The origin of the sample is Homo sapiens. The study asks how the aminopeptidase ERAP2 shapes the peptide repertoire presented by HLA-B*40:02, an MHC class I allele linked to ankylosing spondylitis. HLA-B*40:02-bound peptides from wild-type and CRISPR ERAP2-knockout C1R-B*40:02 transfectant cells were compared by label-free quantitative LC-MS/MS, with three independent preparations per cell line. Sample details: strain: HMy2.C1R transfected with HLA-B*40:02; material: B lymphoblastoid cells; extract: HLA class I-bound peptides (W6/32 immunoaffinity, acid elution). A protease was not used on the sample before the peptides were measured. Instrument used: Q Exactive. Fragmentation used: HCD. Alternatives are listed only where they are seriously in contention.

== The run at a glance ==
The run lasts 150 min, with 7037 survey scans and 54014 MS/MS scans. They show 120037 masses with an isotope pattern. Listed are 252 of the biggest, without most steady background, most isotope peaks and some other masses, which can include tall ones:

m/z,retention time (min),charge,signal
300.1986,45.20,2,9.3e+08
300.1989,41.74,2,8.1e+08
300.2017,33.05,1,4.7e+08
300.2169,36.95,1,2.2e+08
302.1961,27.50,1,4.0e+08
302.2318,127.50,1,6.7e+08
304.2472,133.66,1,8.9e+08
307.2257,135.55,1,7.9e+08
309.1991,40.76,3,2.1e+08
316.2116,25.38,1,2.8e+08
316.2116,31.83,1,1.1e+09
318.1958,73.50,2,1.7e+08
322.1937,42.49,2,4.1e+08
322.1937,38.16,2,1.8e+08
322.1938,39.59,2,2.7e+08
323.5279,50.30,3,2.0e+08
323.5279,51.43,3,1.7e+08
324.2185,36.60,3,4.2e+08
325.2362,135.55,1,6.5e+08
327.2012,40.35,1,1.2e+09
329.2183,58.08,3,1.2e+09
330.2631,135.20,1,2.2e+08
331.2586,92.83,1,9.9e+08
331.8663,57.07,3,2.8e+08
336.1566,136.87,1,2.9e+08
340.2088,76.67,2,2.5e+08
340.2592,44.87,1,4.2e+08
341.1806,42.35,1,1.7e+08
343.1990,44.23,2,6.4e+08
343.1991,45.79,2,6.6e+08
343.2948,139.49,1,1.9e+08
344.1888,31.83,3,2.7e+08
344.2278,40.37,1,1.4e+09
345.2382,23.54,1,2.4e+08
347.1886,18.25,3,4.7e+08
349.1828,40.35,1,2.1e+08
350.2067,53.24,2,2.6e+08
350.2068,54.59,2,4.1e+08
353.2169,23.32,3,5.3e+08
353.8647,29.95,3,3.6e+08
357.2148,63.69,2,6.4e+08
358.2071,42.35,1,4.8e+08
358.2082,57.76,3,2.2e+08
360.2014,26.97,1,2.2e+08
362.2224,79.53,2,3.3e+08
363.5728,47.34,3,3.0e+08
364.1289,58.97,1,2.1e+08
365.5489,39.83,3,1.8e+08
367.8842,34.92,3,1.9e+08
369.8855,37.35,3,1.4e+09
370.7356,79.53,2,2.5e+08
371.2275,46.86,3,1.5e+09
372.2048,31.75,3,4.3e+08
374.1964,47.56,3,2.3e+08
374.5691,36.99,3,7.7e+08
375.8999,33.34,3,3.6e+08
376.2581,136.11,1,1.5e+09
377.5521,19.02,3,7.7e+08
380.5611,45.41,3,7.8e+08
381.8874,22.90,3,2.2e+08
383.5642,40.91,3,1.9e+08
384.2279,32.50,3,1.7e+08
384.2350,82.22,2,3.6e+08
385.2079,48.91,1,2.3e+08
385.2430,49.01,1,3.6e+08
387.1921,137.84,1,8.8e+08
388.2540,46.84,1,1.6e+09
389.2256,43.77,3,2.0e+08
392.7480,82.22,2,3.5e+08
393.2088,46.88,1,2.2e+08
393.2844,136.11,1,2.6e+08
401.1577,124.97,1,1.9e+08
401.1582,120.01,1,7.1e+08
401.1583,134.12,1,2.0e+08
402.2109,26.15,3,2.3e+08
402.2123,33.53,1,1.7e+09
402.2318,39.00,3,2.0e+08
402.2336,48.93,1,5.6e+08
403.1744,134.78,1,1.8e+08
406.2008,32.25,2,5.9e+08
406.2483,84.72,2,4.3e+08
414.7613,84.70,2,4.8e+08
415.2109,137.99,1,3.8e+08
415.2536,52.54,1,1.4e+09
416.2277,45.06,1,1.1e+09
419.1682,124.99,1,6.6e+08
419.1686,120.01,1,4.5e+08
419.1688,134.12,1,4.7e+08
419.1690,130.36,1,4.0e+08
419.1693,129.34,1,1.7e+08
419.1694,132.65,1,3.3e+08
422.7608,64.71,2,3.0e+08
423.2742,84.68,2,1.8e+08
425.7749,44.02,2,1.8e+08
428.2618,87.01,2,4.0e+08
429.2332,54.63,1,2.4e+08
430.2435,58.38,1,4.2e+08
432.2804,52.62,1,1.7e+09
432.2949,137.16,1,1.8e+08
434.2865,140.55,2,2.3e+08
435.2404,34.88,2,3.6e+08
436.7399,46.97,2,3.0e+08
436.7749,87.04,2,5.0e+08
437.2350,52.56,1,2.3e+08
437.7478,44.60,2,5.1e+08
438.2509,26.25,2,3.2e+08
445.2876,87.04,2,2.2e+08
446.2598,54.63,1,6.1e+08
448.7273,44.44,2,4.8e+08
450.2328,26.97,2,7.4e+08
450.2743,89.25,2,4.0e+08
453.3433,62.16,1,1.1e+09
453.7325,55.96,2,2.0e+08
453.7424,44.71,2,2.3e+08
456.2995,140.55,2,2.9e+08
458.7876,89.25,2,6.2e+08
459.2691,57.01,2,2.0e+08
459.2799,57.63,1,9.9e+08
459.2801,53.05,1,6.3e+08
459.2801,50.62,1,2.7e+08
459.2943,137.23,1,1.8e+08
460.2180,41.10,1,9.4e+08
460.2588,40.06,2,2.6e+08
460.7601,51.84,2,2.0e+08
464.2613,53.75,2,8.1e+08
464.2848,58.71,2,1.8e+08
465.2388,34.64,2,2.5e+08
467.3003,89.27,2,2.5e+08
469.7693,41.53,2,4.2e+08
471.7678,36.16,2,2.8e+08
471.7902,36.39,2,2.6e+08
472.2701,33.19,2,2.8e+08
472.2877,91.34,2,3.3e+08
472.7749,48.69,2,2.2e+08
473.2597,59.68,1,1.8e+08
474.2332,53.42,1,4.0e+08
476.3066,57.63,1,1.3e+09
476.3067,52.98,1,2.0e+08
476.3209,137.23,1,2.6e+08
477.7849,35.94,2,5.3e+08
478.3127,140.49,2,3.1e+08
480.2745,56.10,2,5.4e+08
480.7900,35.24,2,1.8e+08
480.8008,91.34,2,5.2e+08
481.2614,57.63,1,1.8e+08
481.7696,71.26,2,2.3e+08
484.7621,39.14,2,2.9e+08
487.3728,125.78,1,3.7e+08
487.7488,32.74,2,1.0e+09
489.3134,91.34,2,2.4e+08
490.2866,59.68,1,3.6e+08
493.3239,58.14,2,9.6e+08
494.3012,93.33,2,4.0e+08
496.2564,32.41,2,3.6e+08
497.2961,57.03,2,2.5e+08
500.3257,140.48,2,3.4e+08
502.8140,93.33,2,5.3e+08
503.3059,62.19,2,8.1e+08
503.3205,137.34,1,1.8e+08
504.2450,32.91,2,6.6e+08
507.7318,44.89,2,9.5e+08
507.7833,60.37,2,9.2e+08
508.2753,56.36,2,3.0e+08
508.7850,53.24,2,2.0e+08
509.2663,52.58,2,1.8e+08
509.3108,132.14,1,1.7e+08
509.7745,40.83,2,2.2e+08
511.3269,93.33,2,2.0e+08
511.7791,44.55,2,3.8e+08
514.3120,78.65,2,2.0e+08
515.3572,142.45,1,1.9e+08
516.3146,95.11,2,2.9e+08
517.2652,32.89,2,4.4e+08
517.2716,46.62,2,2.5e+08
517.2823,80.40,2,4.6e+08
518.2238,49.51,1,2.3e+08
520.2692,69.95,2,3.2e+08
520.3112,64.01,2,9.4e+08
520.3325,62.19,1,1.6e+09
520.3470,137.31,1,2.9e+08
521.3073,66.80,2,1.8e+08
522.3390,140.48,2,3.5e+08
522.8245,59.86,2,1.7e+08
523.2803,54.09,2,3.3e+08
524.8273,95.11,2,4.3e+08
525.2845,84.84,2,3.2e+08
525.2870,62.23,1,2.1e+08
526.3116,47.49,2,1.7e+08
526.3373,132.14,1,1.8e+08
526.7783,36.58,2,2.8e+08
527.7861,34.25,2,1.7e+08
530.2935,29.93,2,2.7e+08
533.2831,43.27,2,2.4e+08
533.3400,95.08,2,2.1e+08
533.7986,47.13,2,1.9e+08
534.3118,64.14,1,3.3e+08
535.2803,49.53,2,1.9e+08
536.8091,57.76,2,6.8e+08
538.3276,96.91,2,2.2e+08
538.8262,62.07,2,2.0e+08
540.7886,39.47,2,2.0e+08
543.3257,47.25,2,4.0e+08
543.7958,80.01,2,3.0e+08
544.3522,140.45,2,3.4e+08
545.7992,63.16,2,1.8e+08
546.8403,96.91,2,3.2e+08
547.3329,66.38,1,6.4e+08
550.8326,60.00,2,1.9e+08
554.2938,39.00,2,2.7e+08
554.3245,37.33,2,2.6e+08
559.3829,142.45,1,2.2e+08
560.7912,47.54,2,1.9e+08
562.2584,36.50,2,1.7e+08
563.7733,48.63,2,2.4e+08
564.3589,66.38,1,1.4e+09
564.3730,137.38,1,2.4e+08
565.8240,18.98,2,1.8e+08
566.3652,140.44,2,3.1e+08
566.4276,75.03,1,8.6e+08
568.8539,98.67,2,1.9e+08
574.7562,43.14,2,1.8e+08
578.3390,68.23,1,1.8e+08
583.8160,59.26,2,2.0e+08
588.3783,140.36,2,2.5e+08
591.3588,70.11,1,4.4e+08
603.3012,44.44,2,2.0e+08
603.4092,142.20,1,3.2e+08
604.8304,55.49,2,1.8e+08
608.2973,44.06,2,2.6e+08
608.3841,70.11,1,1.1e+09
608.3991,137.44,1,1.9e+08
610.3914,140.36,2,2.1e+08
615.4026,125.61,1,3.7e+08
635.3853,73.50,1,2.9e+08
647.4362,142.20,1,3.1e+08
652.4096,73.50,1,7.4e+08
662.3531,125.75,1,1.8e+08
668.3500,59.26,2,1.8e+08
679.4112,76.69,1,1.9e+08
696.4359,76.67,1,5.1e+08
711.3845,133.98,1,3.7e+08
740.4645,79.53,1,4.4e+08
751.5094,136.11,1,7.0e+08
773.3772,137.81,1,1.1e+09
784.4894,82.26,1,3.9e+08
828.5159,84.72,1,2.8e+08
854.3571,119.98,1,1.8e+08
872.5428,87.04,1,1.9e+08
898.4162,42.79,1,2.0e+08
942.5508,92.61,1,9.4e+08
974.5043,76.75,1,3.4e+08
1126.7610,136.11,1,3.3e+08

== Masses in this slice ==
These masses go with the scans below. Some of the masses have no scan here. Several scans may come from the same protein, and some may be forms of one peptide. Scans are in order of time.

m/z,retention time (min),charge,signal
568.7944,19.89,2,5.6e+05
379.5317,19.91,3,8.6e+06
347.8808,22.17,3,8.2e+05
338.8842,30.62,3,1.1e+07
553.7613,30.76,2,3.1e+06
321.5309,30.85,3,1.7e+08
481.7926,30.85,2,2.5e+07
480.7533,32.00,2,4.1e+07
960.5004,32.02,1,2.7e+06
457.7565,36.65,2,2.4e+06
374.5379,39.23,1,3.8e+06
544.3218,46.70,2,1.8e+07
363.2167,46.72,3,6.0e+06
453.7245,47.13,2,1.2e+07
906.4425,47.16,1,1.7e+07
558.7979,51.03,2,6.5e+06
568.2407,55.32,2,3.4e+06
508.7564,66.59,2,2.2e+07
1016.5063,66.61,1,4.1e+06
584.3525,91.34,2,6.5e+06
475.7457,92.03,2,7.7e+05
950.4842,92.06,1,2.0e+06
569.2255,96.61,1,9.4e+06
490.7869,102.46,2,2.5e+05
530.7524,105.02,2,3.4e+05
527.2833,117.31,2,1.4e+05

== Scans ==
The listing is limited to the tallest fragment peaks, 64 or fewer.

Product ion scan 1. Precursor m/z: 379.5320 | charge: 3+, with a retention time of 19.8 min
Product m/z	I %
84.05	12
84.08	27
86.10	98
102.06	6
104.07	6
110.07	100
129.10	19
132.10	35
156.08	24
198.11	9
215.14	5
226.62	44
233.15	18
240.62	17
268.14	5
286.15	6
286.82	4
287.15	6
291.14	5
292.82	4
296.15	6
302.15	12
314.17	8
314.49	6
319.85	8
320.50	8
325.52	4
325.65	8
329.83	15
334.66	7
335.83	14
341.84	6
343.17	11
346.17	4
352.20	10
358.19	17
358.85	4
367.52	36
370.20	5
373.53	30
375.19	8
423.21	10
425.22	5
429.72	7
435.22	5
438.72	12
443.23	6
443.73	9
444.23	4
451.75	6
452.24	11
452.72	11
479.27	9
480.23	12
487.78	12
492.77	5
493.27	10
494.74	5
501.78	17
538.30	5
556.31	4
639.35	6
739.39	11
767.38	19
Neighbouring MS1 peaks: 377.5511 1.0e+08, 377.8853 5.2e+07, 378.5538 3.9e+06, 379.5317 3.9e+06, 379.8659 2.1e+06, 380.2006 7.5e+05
Plausible peptides:
* REGHTSVHTL [secure]
Protein: Mitochondrial inner membrane m-AAA protease component paraplegin (SPG7, Q9UQ90)
Labelled peaks:
84.05: Imm-E-18
86.10: Imm-L/I
102.06: Imm-E
110.07: Imm-H
132.10: y1
215.14: y2-18
233.15: y2
240.62: b4^2
268.14: b2-18
286.15: b2
291.14: b5^2
325.65: b6-18^2
334.66: b6^2
343.17: b3
352.20: y3-18
373.53: prec-18^3
375.19: b7-18^2
425.22: internal-HTSV
452.72: b8^2
480.23: b4
538.30: y5-18
556.31: y5
639.35: y6-18
739.39: a7
767.38: b7

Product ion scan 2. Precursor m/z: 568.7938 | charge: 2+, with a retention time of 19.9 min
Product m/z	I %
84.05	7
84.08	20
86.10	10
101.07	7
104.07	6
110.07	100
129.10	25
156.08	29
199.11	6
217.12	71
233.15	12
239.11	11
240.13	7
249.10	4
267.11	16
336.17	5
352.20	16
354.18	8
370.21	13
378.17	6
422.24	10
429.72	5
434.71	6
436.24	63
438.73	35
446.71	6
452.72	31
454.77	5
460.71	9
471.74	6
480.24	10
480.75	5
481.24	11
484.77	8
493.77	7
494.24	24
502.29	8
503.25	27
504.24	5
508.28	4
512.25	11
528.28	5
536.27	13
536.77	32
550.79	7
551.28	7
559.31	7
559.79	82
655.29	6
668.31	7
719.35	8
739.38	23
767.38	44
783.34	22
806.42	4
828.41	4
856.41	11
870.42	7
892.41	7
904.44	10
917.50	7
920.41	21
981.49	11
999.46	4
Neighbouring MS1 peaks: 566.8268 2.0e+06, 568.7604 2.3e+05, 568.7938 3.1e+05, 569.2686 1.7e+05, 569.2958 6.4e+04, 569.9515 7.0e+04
Same neutral mass as scan 1, at another charge and at about the same time. Recurring here: scan 1's b7, b8^2 and y2.
Plausible peptides:
* REGHTSVHTL [secure]
Protein: Mitochondrial inner membrane m-AAA protease component paraplegin (SPG7, Q9UQ90)
Labelled peaks:
84.05: Imm-E-18
86.10: Imm-L/I
110.07: Imm-H
233.15: y2
352.20: y3-18
370.21: y3
452.72: b8^2
494.24: b9-18^2
503.25: b9^2
559.79: prec-18^2
668.31: b6
739.38: a7
767.38: b7
904.44: b8

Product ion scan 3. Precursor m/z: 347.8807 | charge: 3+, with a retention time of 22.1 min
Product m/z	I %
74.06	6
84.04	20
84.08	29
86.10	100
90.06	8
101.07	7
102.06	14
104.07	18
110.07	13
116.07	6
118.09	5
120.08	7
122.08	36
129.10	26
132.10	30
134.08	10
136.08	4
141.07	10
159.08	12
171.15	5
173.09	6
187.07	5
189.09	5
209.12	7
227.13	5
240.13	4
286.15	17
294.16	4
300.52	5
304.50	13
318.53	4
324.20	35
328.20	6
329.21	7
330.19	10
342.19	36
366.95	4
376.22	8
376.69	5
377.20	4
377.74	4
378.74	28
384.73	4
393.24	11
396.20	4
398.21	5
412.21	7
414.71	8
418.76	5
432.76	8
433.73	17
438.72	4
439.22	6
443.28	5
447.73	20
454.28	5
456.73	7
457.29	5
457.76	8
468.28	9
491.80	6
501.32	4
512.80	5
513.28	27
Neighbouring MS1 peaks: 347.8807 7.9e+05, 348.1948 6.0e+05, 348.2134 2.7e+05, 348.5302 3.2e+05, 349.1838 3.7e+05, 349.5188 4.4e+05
Plausible peptides:
* REVRARLAA [secure]
Protein: U6 snRNA (guanine-N(2))-methyltransferase THUMPD2 (THUMPD2, Q9BTF0)
Labelled peaks:
84.04: Imm-E-18
86.10: Imm-L/I
90.06: y1
102.06: Imm-E
286.15: b2
329.21: y6^2
376.22: b6-17^2
378.74: y7^2
384.73: b6^2
432.76: b7-17^2
468.28: b8-17^2
501.32: y5

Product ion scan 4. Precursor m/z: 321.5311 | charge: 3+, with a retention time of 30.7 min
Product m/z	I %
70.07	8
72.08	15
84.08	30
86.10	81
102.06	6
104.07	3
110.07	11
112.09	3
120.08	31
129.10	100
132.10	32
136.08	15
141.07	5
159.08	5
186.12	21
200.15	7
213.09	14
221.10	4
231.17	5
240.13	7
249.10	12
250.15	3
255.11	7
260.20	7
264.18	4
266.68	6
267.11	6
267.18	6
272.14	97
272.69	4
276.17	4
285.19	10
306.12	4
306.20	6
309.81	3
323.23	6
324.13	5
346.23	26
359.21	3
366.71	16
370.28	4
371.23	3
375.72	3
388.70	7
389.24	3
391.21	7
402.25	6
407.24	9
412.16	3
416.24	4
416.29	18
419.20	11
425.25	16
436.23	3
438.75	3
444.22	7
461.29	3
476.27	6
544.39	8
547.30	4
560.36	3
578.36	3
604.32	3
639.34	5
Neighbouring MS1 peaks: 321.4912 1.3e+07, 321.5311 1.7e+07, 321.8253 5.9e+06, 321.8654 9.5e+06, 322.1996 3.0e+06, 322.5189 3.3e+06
Plausible peptides:
* RDFKGKVL [secure]
Protein: Activated RNA polymerase II transcriptional coactivator p15 (SUB1, P53999)
Labelled peaks:
72.08: Imm-V
84.08: Imm-K-17
86.10: Imm-L/I
112.09: Imm-R-17
120.08: Imm-F
132.10: y1
186.12: internal-KG
231.17: y2
255.11: b2-17
264.18: y5-17^2
272.14: b2
272.69: y5^2
276.17: internal-FK
285.19: internal-GKV
346.23: y6^2
366.71: b6^2
391.21: a3
407.24: b7-18^2
416.24: b7^2
416.29: y4
419.20: b3
461.29: internal-FKGK
544.39: y5
547.30: b4
604.32: b5

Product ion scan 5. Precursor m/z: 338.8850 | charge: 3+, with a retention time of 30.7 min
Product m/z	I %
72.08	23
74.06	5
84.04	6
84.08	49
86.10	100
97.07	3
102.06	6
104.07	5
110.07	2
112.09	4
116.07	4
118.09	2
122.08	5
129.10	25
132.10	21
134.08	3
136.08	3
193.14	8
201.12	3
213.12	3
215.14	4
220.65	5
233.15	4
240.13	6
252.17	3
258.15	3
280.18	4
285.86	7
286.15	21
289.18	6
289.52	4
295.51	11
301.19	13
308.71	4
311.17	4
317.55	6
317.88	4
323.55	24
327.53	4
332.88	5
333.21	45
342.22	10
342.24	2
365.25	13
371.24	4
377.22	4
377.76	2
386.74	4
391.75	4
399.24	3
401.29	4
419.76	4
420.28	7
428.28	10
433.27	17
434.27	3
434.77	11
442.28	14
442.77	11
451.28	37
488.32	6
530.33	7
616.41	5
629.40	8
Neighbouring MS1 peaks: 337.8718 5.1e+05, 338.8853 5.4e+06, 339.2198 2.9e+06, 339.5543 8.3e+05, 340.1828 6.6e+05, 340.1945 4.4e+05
Plausible peptides:
* RELISRKL [favoured]
Protein: E3 ubiquitin-protein ligase TRIM69 (TRIM69, Q86WT6), if the peptide is right
Labelled peaks:
84.04: Imm-E-18
84.08: Imm-K-17
86.10: Imm-L/I
102.06: Imm-E
112.09: Imm-R-17
132.10: y1
258.15: a2
286.15: b2
308.71: y5^2
333.21: prec-17^3
365.25: y6^2
371.24: a3
399.24: b3
433.27: b7-18^2
442.28: b7^2
616.41: y5

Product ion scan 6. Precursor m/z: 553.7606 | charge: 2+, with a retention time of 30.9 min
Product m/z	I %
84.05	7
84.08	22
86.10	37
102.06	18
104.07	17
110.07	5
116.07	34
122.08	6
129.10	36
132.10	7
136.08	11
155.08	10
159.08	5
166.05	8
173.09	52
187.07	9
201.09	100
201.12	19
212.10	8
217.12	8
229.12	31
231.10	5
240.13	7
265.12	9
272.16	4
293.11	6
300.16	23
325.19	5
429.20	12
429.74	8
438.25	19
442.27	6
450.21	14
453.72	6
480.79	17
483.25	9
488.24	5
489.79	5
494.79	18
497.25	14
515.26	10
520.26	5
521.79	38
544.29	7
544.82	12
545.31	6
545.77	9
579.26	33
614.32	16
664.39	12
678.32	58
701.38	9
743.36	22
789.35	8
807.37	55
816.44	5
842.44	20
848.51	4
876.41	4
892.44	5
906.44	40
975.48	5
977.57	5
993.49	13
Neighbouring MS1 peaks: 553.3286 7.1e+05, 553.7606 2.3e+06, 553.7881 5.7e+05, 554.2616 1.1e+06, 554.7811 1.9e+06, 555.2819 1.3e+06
Plausible peptides:
* AEVEVERM[+15.9949]GA [secure]
Protein: Coiled-coil alpha-helical rod protein 1 (CCHCR1, Q8TD31)
Labelled peaks:
84.05: Imm-E-18
102.06: Imm-E
173.09: a2
201.09: b2
272.16: a3
300.16: b3
429.20: b4
450.21: y4
453.72: y8^2
515.26: y5-64
579.26: y5
614.32: y6-64
678.32: y6
743.36: y7-64
789.35: y7-18
807.37: y7
842.44: y8-64
906.44: y8

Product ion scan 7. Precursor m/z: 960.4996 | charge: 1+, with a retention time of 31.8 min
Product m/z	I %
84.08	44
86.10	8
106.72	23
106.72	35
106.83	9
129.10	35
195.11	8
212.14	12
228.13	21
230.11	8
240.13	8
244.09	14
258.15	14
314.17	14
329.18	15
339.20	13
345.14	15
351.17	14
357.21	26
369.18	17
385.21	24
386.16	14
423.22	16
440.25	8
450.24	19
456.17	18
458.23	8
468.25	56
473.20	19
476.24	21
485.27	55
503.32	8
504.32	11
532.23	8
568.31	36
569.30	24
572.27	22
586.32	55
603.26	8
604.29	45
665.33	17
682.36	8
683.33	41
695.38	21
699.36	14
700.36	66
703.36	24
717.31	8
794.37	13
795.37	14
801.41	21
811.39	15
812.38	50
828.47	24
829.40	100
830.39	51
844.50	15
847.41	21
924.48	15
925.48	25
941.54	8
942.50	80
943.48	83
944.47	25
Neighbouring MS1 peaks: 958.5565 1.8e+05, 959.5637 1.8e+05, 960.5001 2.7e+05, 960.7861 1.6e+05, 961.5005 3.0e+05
Plausible peptides:
* KEVQTNEL [secure]
Protein: Band 4.1-like protein 2 (EPB41L2, O43491)
Labelled peaks:
84.08: Imm-K-17
86.10: Imm-L/I
228.13: internal-VQ
230.11: internal-QT
244.09: internal-NE
258.15: b2
329.18: internal-VQT
345.14: internal-TNE
357.21: b3
458.23: y4-18
468.25: b4-17
473.20: internal-QTNE
476.24: y4
485.27: b4
568.31: b5-18
569.30: b5-17
586.32: b5
604.29: y5
682.36: b6-18
683.33: b6-17
700.36: b6
703.36: y6
801.41: a7
811.39: b7-18
812.38: b7-17
829.40: b7
942.50: prec-18
943.48: prec-17

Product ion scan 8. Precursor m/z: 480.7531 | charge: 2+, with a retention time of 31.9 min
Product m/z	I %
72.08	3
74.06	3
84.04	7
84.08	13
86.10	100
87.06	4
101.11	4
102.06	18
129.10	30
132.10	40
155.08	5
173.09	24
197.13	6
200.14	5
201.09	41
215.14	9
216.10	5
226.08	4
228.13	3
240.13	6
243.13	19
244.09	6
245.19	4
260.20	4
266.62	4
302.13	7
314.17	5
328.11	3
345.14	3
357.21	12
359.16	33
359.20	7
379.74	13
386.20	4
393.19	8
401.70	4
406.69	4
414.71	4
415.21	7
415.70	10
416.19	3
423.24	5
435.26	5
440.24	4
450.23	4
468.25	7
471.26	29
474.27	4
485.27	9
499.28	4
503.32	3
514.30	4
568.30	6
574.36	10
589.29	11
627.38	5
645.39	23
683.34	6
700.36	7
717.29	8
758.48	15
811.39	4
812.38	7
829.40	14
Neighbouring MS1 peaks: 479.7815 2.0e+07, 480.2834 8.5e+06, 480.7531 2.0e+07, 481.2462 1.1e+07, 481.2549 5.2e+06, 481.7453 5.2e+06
The same neutral mass as scan 7, at another charge and at about the same time. The peaks in common include that scan's b3, b4, b6 and b7.
Plausible peptides:
* KEVQTNEL [probable]
* KENLTNEL [outside chance]
Different peptides fit this precursor.
Protein: Band 4.1-like protein 2 (EPB41L2, O43491)
Labelled peaks, taking the likeliest candidate:
72.08: Imm-V
74.06: Imm-T
84.04: Imm-E-18
84.08: Imm-K-17
86.10: Imm-L/I
87.06: Imm-N
101.11: a1
102.06: Imm-E
132.10: y1
240.13: b2-18
243.13: y2-18
345.14: internal-TNE
357.21: b3
406.69: b7-17^2
415.21: b7^2
468.25: b4-17
485.27: b4
683.34: b6-17
700.36: b6
811.39: b7-18
812.38: b7-17
829.40: b7
Another precursor seems to contribute: AEIAAKDKL [z=2] - b2 201.09, y2 260.20, b3 314.17, y4 503.32, y5 574.36, y6 645.39, y7 758.48

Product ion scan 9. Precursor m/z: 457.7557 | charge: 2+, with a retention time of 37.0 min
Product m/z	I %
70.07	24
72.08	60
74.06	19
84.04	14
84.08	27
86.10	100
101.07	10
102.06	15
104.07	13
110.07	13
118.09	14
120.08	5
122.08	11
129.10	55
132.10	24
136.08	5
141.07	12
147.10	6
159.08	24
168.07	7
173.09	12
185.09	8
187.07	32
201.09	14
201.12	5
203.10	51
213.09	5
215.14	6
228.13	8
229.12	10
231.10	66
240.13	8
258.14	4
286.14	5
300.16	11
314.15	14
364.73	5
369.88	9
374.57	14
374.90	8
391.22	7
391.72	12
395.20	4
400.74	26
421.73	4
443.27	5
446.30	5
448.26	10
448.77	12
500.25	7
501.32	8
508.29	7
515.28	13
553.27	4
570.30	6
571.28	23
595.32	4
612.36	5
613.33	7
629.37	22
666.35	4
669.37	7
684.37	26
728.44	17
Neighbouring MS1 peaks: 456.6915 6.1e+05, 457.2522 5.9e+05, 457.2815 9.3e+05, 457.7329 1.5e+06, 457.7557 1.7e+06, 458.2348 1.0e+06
Plausible peptides:
* GEVQRVQV [secure]
Protein: Mitochondrial inner membrane m-AAA protease component paraplegin (SPG7, Q9UQ90)
Labelled peaks:
72.08: Imm-V
84.04: Imm-E-18
101.07: Imm-Q
102.06: Imm-E
118.09: y1
159.08: a2
187.07: b2
228.13: y2-18
229.12: y2-17
258.14: a3
286.14: b3
364.73: y6^2
501.32: y4
553.27: b5-17
570.30: b5
629.37: y5
669.37: b6
728.44: y6

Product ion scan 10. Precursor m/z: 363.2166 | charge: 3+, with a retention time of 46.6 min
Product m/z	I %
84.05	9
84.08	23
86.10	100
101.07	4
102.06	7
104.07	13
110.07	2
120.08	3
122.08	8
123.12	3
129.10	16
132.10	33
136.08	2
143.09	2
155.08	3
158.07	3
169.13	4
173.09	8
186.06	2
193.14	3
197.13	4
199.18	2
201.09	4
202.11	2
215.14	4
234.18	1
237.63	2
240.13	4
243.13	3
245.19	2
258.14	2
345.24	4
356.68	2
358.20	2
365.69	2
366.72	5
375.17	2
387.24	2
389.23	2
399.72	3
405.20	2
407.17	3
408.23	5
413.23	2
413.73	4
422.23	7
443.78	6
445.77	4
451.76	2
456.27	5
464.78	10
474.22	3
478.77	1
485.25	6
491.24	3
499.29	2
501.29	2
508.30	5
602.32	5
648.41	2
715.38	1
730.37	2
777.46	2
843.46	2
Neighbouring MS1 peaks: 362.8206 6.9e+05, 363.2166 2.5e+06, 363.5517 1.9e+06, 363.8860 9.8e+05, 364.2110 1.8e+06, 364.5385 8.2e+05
Plausible peptides:
* KESEKQLLL [probable]
* KTDEKQLII [outside chance]
Different peptides fit this precursor.
Protein: Vesicle transport protein SEC20 (BNIP1, Q12981)
Labelled peaks, taking the likeliest candidate:
84.05: Imm-E-18
84.08: Imm-K-17
86.10: Imm-L/I
101.07: Imm-Q
102.06: Imm-E
132.10: y1
173.09: b3^2
240.13: b2-18
245.19: y2
258.14: b2
356.68: b6-18^2
365.69: b6^2
413.23: b7-18^2
422.23: b7^2
474.22: b4
478.77: b8^2
602.32: b5
730.37: b6
843.46: b7

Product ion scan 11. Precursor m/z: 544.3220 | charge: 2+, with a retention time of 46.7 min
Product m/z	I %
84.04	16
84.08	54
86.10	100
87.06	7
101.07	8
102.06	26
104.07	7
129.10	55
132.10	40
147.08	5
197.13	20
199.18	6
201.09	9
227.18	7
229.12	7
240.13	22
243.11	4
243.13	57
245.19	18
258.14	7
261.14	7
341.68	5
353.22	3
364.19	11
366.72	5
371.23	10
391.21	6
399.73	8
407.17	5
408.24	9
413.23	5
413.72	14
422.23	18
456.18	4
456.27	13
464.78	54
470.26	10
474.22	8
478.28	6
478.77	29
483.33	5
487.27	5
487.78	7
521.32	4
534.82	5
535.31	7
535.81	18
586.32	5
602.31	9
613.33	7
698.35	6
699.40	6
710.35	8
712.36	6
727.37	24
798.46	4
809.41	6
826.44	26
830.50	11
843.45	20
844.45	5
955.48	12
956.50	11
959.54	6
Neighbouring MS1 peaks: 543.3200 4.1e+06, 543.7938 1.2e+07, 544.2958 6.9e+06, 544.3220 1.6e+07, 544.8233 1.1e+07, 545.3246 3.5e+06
Same neutral mass as scan 10, at another charge and at about the same time. Recurring here: scan 10's b2, b4, b5, b7, b7^2, b8^2, y1 and y2.
Plausible peptides:
* KESEKQLLL [secure]
Protein: Vesicle transport protein SEC20 (BNIP1, Q12981)
Labelled peaks:
84.04: Imm-E-18
84.08: Imm-K-17
86.10: Imm-L/I
101.07: Imm-Q
102.06: Imm-E
132.10: y1
227.18: y2-18
240.13: b2-18
245.19: y2
258.14: b2
413.23: b7-18^2
413.72: b7-17^2
422.23: b7^2
470.26: b8-17^2
474.22: b4
478.77: b8^2
483.33: internal-KQLL
535.31: prec-18^2
535.81: prec-17^2
602.31: b5
712.36: b6-18
826.44: b7-17
830.50: y7
843.45: b7
959.54: y8

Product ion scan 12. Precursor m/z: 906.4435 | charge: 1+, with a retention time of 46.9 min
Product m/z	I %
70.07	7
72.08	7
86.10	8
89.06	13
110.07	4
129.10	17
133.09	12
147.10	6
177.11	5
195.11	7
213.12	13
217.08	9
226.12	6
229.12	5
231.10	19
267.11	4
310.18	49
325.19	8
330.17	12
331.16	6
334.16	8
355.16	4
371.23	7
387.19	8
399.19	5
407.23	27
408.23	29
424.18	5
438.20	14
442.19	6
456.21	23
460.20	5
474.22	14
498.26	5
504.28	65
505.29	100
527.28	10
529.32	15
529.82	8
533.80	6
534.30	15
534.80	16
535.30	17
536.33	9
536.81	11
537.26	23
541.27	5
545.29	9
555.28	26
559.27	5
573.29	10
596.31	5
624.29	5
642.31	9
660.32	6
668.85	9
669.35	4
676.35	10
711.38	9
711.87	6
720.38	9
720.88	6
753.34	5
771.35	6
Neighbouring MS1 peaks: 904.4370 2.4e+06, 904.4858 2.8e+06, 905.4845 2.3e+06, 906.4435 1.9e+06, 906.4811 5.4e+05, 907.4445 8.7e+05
Plausible peptides:
* TEVGSVSEV [secure]
Protein: Band 4.1-like protein 2 (EPB41L2, O43491)
Labelled peaks:
72.08: Imm-V
229.12: y2-18
231.10: b2
330.17: b3
334.16: y3
387.19: b4
456.21: b5-18
474.22: b5
545.29: a6
555.28: b6-18
559.27: y6-18
573.29: b6
642.31: b7-18
660.32: b7
676.35: y7
771.35: b8-18

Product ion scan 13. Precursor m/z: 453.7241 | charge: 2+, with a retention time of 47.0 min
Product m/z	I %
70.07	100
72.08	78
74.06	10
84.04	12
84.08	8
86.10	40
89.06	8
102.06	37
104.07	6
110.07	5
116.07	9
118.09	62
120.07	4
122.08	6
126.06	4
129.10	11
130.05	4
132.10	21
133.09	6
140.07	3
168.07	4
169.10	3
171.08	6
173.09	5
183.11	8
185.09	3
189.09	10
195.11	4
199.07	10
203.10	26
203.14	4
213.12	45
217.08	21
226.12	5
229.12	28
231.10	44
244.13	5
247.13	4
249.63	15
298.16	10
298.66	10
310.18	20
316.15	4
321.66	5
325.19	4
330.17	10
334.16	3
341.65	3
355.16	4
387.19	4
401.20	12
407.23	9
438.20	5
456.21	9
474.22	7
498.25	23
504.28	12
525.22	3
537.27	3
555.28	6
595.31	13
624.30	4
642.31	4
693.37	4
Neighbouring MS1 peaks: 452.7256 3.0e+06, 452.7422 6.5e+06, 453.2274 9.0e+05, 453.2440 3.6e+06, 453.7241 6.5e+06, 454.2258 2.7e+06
The same neutral mass as scan 12, at another charge and at about the same time. Recurring here: scan 12's b2, b3, b4, b5 and y3.
Plausible peptides:
* TEVGSVSEV [secure]
Protein: Band 4.1-like protein 2 (EPB41L2, O43491)
Labelled peaks:
72.08: Imm-V
74.06: a1
84.04: Imm-E-18
102.06: Imm-E
118.09: y1
203.10: a2
226.12: internal-VGS-18
229.12: y2-18
231.10: b2
244.13: internal-VGS
247.13: y2
316.15: y3-18
330.17: b3
334.16: y3
387.19: b4
456.21: b5-18
474.22: b5
555.28: b6-18
642.31: b7-18

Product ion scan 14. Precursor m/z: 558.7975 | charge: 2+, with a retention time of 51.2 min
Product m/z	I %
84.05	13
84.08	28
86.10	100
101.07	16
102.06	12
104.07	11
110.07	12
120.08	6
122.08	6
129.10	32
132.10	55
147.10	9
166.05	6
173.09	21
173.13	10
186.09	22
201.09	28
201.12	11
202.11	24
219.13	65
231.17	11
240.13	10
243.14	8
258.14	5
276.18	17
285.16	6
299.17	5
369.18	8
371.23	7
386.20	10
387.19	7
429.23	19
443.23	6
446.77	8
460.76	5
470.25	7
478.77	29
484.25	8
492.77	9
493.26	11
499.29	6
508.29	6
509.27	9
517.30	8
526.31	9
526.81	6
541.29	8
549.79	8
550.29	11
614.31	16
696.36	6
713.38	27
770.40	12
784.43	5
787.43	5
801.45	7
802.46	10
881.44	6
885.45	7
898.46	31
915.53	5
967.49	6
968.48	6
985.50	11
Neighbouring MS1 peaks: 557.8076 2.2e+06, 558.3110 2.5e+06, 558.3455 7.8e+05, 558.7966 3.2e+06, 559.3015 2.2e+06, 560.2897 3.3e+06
Plausible peptides:
* KELQDVGQSL [secure]
Protein: Spindle assembly abnormal protein 6 homolog (SASS6, Q6UVJ0)
Labelled peaks:
84.05: Imm-E-18
84.08: Imm-K-17
86.10: Imm-L/I
101.07: Imm-Q
102.06: Imm-E
132.10: y1
186.09: internal-GQ
201.12: y2-18
219.13: y2
240.13: b2-18
243.14: internal-EL
258.14: b2
285.16: internal-VGQ
371.23: b3
386.20: y4-18
387.19: y4-17
484.25: b9-18^2
499.29: b4
549.79: prec-18^2
550.29: prec-18^2 iso1
614.31: b5
696.36: b6-17
713.38: b6
770.40: b7
881.44: b8-17
898.46: b8
967.49: b9-18
968.48: b9-17
985.50: b9

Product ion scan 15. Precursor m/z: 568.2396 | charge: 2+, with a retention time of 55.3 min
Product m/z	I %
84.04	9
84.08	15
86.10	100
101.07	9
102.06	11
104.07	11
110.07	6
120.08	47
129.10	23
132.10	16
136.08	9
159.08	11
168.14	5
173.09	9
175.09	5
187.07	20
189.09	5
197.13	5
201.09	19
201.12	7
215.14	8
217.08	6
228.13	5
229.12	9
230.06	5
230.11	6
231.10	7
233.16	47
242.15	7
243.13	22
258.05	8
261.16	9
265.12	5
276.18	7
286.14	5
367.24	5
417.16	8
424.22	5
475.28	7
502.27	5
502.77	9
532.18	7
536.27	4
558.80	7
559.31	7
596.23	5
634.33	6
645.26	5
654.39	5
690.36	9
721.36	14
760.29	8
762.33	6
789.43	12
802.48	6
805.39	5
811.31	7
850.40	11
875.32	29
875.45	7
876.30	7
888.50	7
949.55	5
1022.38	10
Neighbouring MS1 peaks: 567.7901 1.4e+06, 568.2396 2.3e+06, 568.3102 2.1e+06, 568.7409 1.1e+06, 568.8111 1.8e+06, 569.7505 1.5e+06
Plausible peptides:
* LFDDIDHNM[+15.9949] [secure]
Protein: Protein O-GlcNAcase (OGA, O60502)
Labelled peaks:
86.10: Imm-L/I
102.06: y1-64
110.07: Imm-H
120.08: Imm-F
233.16: a2
261.16: b2
417.16: y3
532.18: y4
645.26: y5
760.29: y6
875.32: y7
1022.38: y8

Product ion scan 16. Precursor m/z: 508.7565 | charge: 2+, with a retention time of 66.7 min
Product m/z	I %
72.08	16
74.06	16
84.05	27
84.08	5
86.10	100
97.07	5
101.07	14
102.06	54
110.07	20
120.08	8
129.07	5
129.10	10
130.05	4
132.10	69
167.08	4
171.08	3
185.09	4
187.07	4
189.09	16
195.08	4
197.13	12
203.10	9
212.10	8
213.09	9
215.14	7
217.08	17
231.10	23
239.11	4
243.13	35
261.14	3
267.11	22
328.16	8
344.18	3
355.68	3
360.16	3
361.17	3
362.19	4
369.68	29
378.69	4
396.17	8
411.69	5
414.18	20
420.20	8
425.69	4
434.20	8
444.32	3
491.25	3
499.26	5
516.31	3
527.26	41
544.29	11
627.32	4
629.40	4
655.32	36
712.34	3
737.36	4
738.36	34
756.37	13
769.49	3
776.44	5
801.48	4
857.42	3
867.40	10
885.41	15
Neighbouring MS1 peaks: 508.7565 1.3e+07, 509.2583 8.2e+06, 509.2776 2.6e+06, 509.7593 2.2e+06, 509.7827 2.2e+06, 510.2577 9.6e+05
Plausible peptides:
* HEFLQTEI [secure]
Protein: DNA (cytosine-5)-methyltransferase 1 (DNMT1, P26358)
Labelled peaks:
74.06: Imm-T
84.05: Imm-E-18
86.10: Imm-L/I
101.07: Imm-Q
102.06: Imm-E
110.07: Imm-H
120.08: Imm-F
132.10: y1
203.10: internal-TE-28
213.09: internal-TE-18
231.10: internal-TE
239.11: a2
243.13: y2-18
261.14: y2
267.11: b2
328.16: b5^2
344.18: y3-18
362.19: y3
369.68: b6-18^2
378.69: b6^2
396.17: b3-18
414.18: b3
434.20: b7-18^2
499.26: a4
527.26: b4
627.32: a5
655.32: b5
738.36: b6-18
756.37: b6
857.42: a7
867.40: b7-18
885.41: b7

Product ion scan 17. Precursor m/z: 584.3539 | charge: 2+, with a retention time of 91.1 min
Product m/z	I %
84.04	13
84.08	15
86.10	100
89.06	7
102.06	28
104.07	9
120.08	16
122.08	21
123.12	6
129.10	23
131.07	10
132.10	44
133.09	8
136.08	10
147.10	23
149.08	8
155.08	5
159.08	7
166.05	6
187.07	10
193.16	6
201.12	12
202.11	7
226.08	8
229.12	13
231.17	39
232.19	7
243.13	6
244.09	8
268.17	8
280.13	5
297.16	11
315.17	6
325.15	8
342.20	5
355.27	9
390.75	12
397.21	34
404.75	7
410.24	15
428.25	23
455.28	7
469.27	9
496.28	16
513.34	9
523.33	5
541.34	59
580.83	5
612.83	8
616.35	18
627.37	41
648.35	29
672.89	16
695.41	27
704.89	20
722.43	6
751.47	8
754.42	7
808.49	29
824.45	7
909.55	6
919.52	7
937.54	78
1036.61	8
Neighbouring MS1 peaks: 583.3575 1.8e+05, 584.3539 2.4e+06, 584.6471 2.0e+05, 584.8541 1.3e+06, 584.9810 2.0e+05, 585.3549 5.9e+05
Plausible peptides:
* GEKLLPGIEVL [secure]
Protein: Protein O-GlcNAcase (OGA, O60502)
Labelled peaks:
84.04: Imm-E-18
84.08: Imm-K-17
86.10: Imm-L/I
102.06: Imm-E
132.10: y1
155.08: internal-PG
159.08: a2
187.07: b2
201.12: internal-EV-28
229.12: internal-EV
231.17: y2
243.13: internal-IE
268.17: internal-LPG
297.16: b3-18
315.17: b3
342.20: y3-18
355.27: internal-KLL
397.21: internal-PGIE
404.75: b8^2
410.24: b4-18
428.25: b4
469.27: b9^2
496.28: internal-PGIEV
513.34: a5
523.33: b5-18
541.34: b5
627.37: y6
695.41: b7
808.49: b8
919.52: b9-18
937.54: b9
1036.61: b10

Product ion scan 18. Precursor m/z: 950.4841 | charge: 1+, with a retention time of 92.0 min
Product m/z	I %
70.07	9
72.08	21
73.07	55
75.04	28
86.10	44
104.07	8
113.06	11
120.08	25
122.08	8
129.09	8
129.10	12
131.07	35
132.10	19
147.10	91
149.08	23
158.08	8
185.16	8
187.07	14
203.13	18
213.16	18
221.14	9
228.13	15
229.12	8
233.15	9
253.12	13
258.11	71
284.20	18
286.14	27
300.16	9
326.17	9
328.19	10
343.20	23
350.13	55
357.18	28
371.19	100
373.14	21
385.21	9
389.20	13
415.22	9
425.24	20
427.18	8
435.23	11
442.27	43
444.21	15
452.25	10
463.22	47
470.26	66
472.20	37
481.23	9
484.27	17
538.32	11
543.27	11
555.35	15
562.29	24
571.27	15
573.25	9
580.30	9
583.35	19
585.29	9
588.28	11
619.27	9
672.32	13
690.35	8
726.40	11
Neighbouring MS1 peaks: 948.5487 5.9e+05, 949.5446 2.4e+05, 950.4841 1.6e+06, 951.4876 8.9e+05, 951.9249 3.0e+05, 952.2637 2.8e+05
Plausible peptides:
* GEALVLDSF [secure]
Protein: Bridge-like lipid transfer protein family member 2 (BLTP2, Q14667)
Labelled peaks:
72.08: Imm-V
86.10: Imm-L/I
120.08: Imm-F
187.07: b2
253.12: y2
258.11: b3
284.20: internal-ALV
328.19: internal-VLD
343.20: a4
350.13: y3-18
371.19: b4
442.27: a5
452.25: b5-18
463.22: y4-18
470.26: b5
481.23: y4
555.35: a6
562.29: y5-18
580.30: y5
583.35: b6

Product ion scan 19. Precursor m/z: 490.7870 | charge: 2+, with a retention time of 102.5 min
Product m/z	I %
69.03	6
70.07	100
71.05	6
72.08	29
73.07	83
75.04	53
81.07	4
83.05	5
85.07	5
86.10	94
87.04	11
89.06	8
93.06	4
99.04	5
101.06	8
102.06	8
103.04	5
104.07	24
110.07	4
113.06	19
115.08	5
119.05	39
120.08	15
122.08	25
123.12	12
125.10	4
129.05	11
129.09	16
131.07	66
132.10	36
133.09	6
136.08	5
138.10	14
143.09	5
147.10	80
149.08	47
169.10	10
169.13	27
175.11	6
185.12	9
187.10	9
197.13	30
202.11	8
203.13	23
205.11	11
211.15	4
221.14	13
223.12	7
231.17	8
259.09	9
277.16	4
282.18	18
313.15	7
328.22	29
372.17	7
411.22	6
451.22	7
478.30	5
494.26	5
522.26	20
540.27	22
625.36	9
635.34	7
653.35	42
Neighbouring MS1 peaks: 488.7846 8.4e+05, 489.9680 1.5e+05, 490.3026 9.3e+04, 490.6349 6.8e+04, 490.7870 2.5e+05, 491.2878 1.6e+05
Plausible peptides:
* EELPALPVL [secure]
Protein: Mitogen-activated protein kinase-binding protein 1 (MAPKBP1, O60336)
Labelled peaks:
70.07: Imm-P
72.08: Imm-V
86.10: Imm-L/I
102.06: a1
132.10: y1
231.17: y2
259.09: b2
282.18: internal-LPA
328.22: y3
372.17: b3
411.22: internal-ELPA
451.22: b4-18
478.30: internal-PALPV
522.26: b5-18
540.27: b5
625.36: a6
635.34: b6-18
653.35: b6

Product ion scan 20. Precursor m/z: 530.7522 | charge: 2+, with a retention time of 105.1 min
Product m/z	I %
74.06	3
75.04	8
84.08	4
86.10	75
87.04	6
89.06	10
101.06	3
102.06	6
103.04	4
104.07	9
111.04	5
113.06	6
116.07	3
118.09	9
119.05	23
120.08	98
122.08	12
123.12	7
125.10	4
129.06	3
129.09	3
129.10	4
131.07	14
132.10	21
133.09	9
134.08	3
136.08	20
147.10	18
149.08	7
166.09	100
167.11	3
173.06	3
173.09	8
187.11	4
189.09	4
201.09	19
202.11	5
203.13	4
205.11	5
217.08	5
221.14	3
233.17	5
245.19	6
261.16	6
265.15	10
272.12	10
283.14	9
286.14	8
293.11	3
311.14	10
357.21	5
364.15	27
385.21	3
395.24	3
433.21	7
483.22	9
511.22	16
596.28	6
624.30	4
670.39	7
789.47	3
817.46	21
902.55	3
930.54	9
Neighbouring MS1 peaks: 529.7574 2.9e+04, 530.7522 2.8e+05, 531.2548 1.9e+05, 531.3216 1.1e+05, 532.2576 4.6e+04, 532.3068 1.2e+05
Plausible peptides:
* AEYFIGDVF [secure]
Protein: Exportin-6 (XPO6, Q96QU8)
Labelled peaks:
86.10: Imm-L/I
102.06: Imm-E
120.08: Imm-F
136.08: Imm-Y
166.09: y1
173.06: internal-GD
173.09: a2
201.09: b2
261.16: internal-FI
265.15: y2
272.12: internal-GDV
283.14: internal-YF-28
286.14: internal-IGD
293.11: internal-EY
311.14: internal-YF
364.15: b3
385.21: internal-IGDV
433.21: internal-FIGD
483.22: a4
511.22: b4
624.30: b5

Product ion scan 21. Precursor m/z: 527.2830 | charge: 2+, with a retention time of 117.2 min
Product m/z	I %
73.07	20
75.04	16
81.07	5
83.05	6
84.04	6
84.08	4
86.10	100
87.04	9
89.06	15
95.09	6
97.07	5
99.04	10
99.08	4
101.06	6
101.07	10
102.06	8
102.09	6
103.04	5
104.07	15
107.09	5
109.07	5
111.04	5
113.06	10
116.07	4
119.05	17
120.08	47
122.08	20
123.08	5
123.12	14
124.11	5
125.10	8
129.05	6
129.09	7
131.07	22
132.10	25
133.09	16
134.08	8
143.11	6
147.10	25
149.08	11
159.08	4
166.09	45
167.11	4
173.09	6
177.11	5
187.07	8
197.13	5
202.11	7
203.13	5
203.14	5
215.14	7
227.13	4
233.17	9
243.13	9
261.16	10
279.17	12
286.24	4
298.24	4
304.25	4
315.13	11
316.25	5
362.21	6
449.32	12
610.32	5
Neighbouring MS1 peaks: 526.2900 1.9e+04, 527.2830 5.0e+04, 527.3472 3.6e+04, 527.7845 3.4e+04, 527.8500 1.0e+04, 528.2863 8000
Plausible peptides:
* GEQVTLFLF [probable]
Protein: Protein ECT2 (ECT2, Q9H8V3)
Labelled peaks:
84.04: Imm-E-18
86.10: Imm-L/I
101.07: Imm-Q
102.06: Imm-E
120.08: Imm-F
159.08: a2
166.09: y1
187.07: b2
261.16: y2-18
279.17: y2
315.13: b3
362.21: internal-TLF
610.32: b6-18

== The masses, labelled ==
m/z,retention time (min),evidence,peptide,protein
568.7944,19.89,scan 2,REGHTSVHTL,SPG7
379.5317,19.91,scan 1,REGHTSVHTL,SPG7
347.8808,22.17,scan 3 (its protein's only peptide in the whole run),REVRARLAA,THUMPD2 (rests on one peptide)
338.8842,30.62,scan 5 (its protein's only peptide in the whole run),RELISRKL (uncertain),"TRIM69, if the peptide is right (rests on one peptide)"
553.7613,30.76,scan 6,AEVEVERM[+15.9949]GA,CCHCR1
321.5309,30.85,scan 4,RDFKGKVL,SUB1
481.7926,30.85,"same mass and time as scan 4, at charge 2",RDFKGKVL,SUB1
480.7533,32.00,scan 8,KEVQTNEL,EPB41L2
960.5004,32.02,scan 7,KEVQTNEL,EPB41L2
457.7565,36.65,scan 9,GEVQRVQV,SPG7
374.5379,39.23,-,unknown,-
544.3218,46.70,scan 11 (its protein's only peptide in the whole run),KESEKQLLL,BNIP1 (rests on one peptide)
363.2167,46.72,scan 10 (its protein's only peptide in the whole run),KESEKQLLL,BNIP1 (rests on one peptide)
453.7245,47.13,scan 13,TEVGSVSEV,EPB41L2
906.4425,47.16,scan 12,TEVGSVSEV,EPB41L2
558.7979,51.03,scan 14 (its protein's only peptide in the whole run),KELQDVGQSL,SASS6 (rests on one peptide)
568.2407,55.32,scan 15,LFDDIDHNM[+15.9949],OGA
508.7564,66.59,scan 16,HEFLQTEI,DNMT1
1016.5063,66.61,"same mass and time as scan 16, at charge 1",HEFLQTEI,DNMT1
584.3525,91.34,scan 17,GEKLLPGIEVL,OGA
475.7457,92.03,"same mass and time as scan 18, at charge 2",GEALVLDSF,BLTP2
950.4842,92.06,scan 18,GEALVLDSF,BLTP2
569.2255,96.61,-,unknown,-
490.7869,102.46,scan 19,EELPALPVL,MAPKBP1
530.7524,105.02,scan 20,AEYFIGDVF,XPO6
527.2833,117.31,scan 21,GEQVTLFLF,ECT2

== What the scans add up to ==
- Scans 1, 2 and 9: 2 peptides of Mitochondrial inner membrane m-AAA protease component paraplegin (SPG7, Q9UQ90). These scans cover residues 178-185 and 534-543 of its 795 residues.
- Scans 7, 8, 12 and 13: 2 peptides of Band 4.1-like protein 2 (EPB41L2, O43491). These scans cover residues 3-11 and 195-202 of its 1005 residues.
- Scans 15 and 17: 2 peptides of Protein O-GlcNAcase (OGA, O60502). These scans cover residues 172-180 and 238-248 of its 916 residues.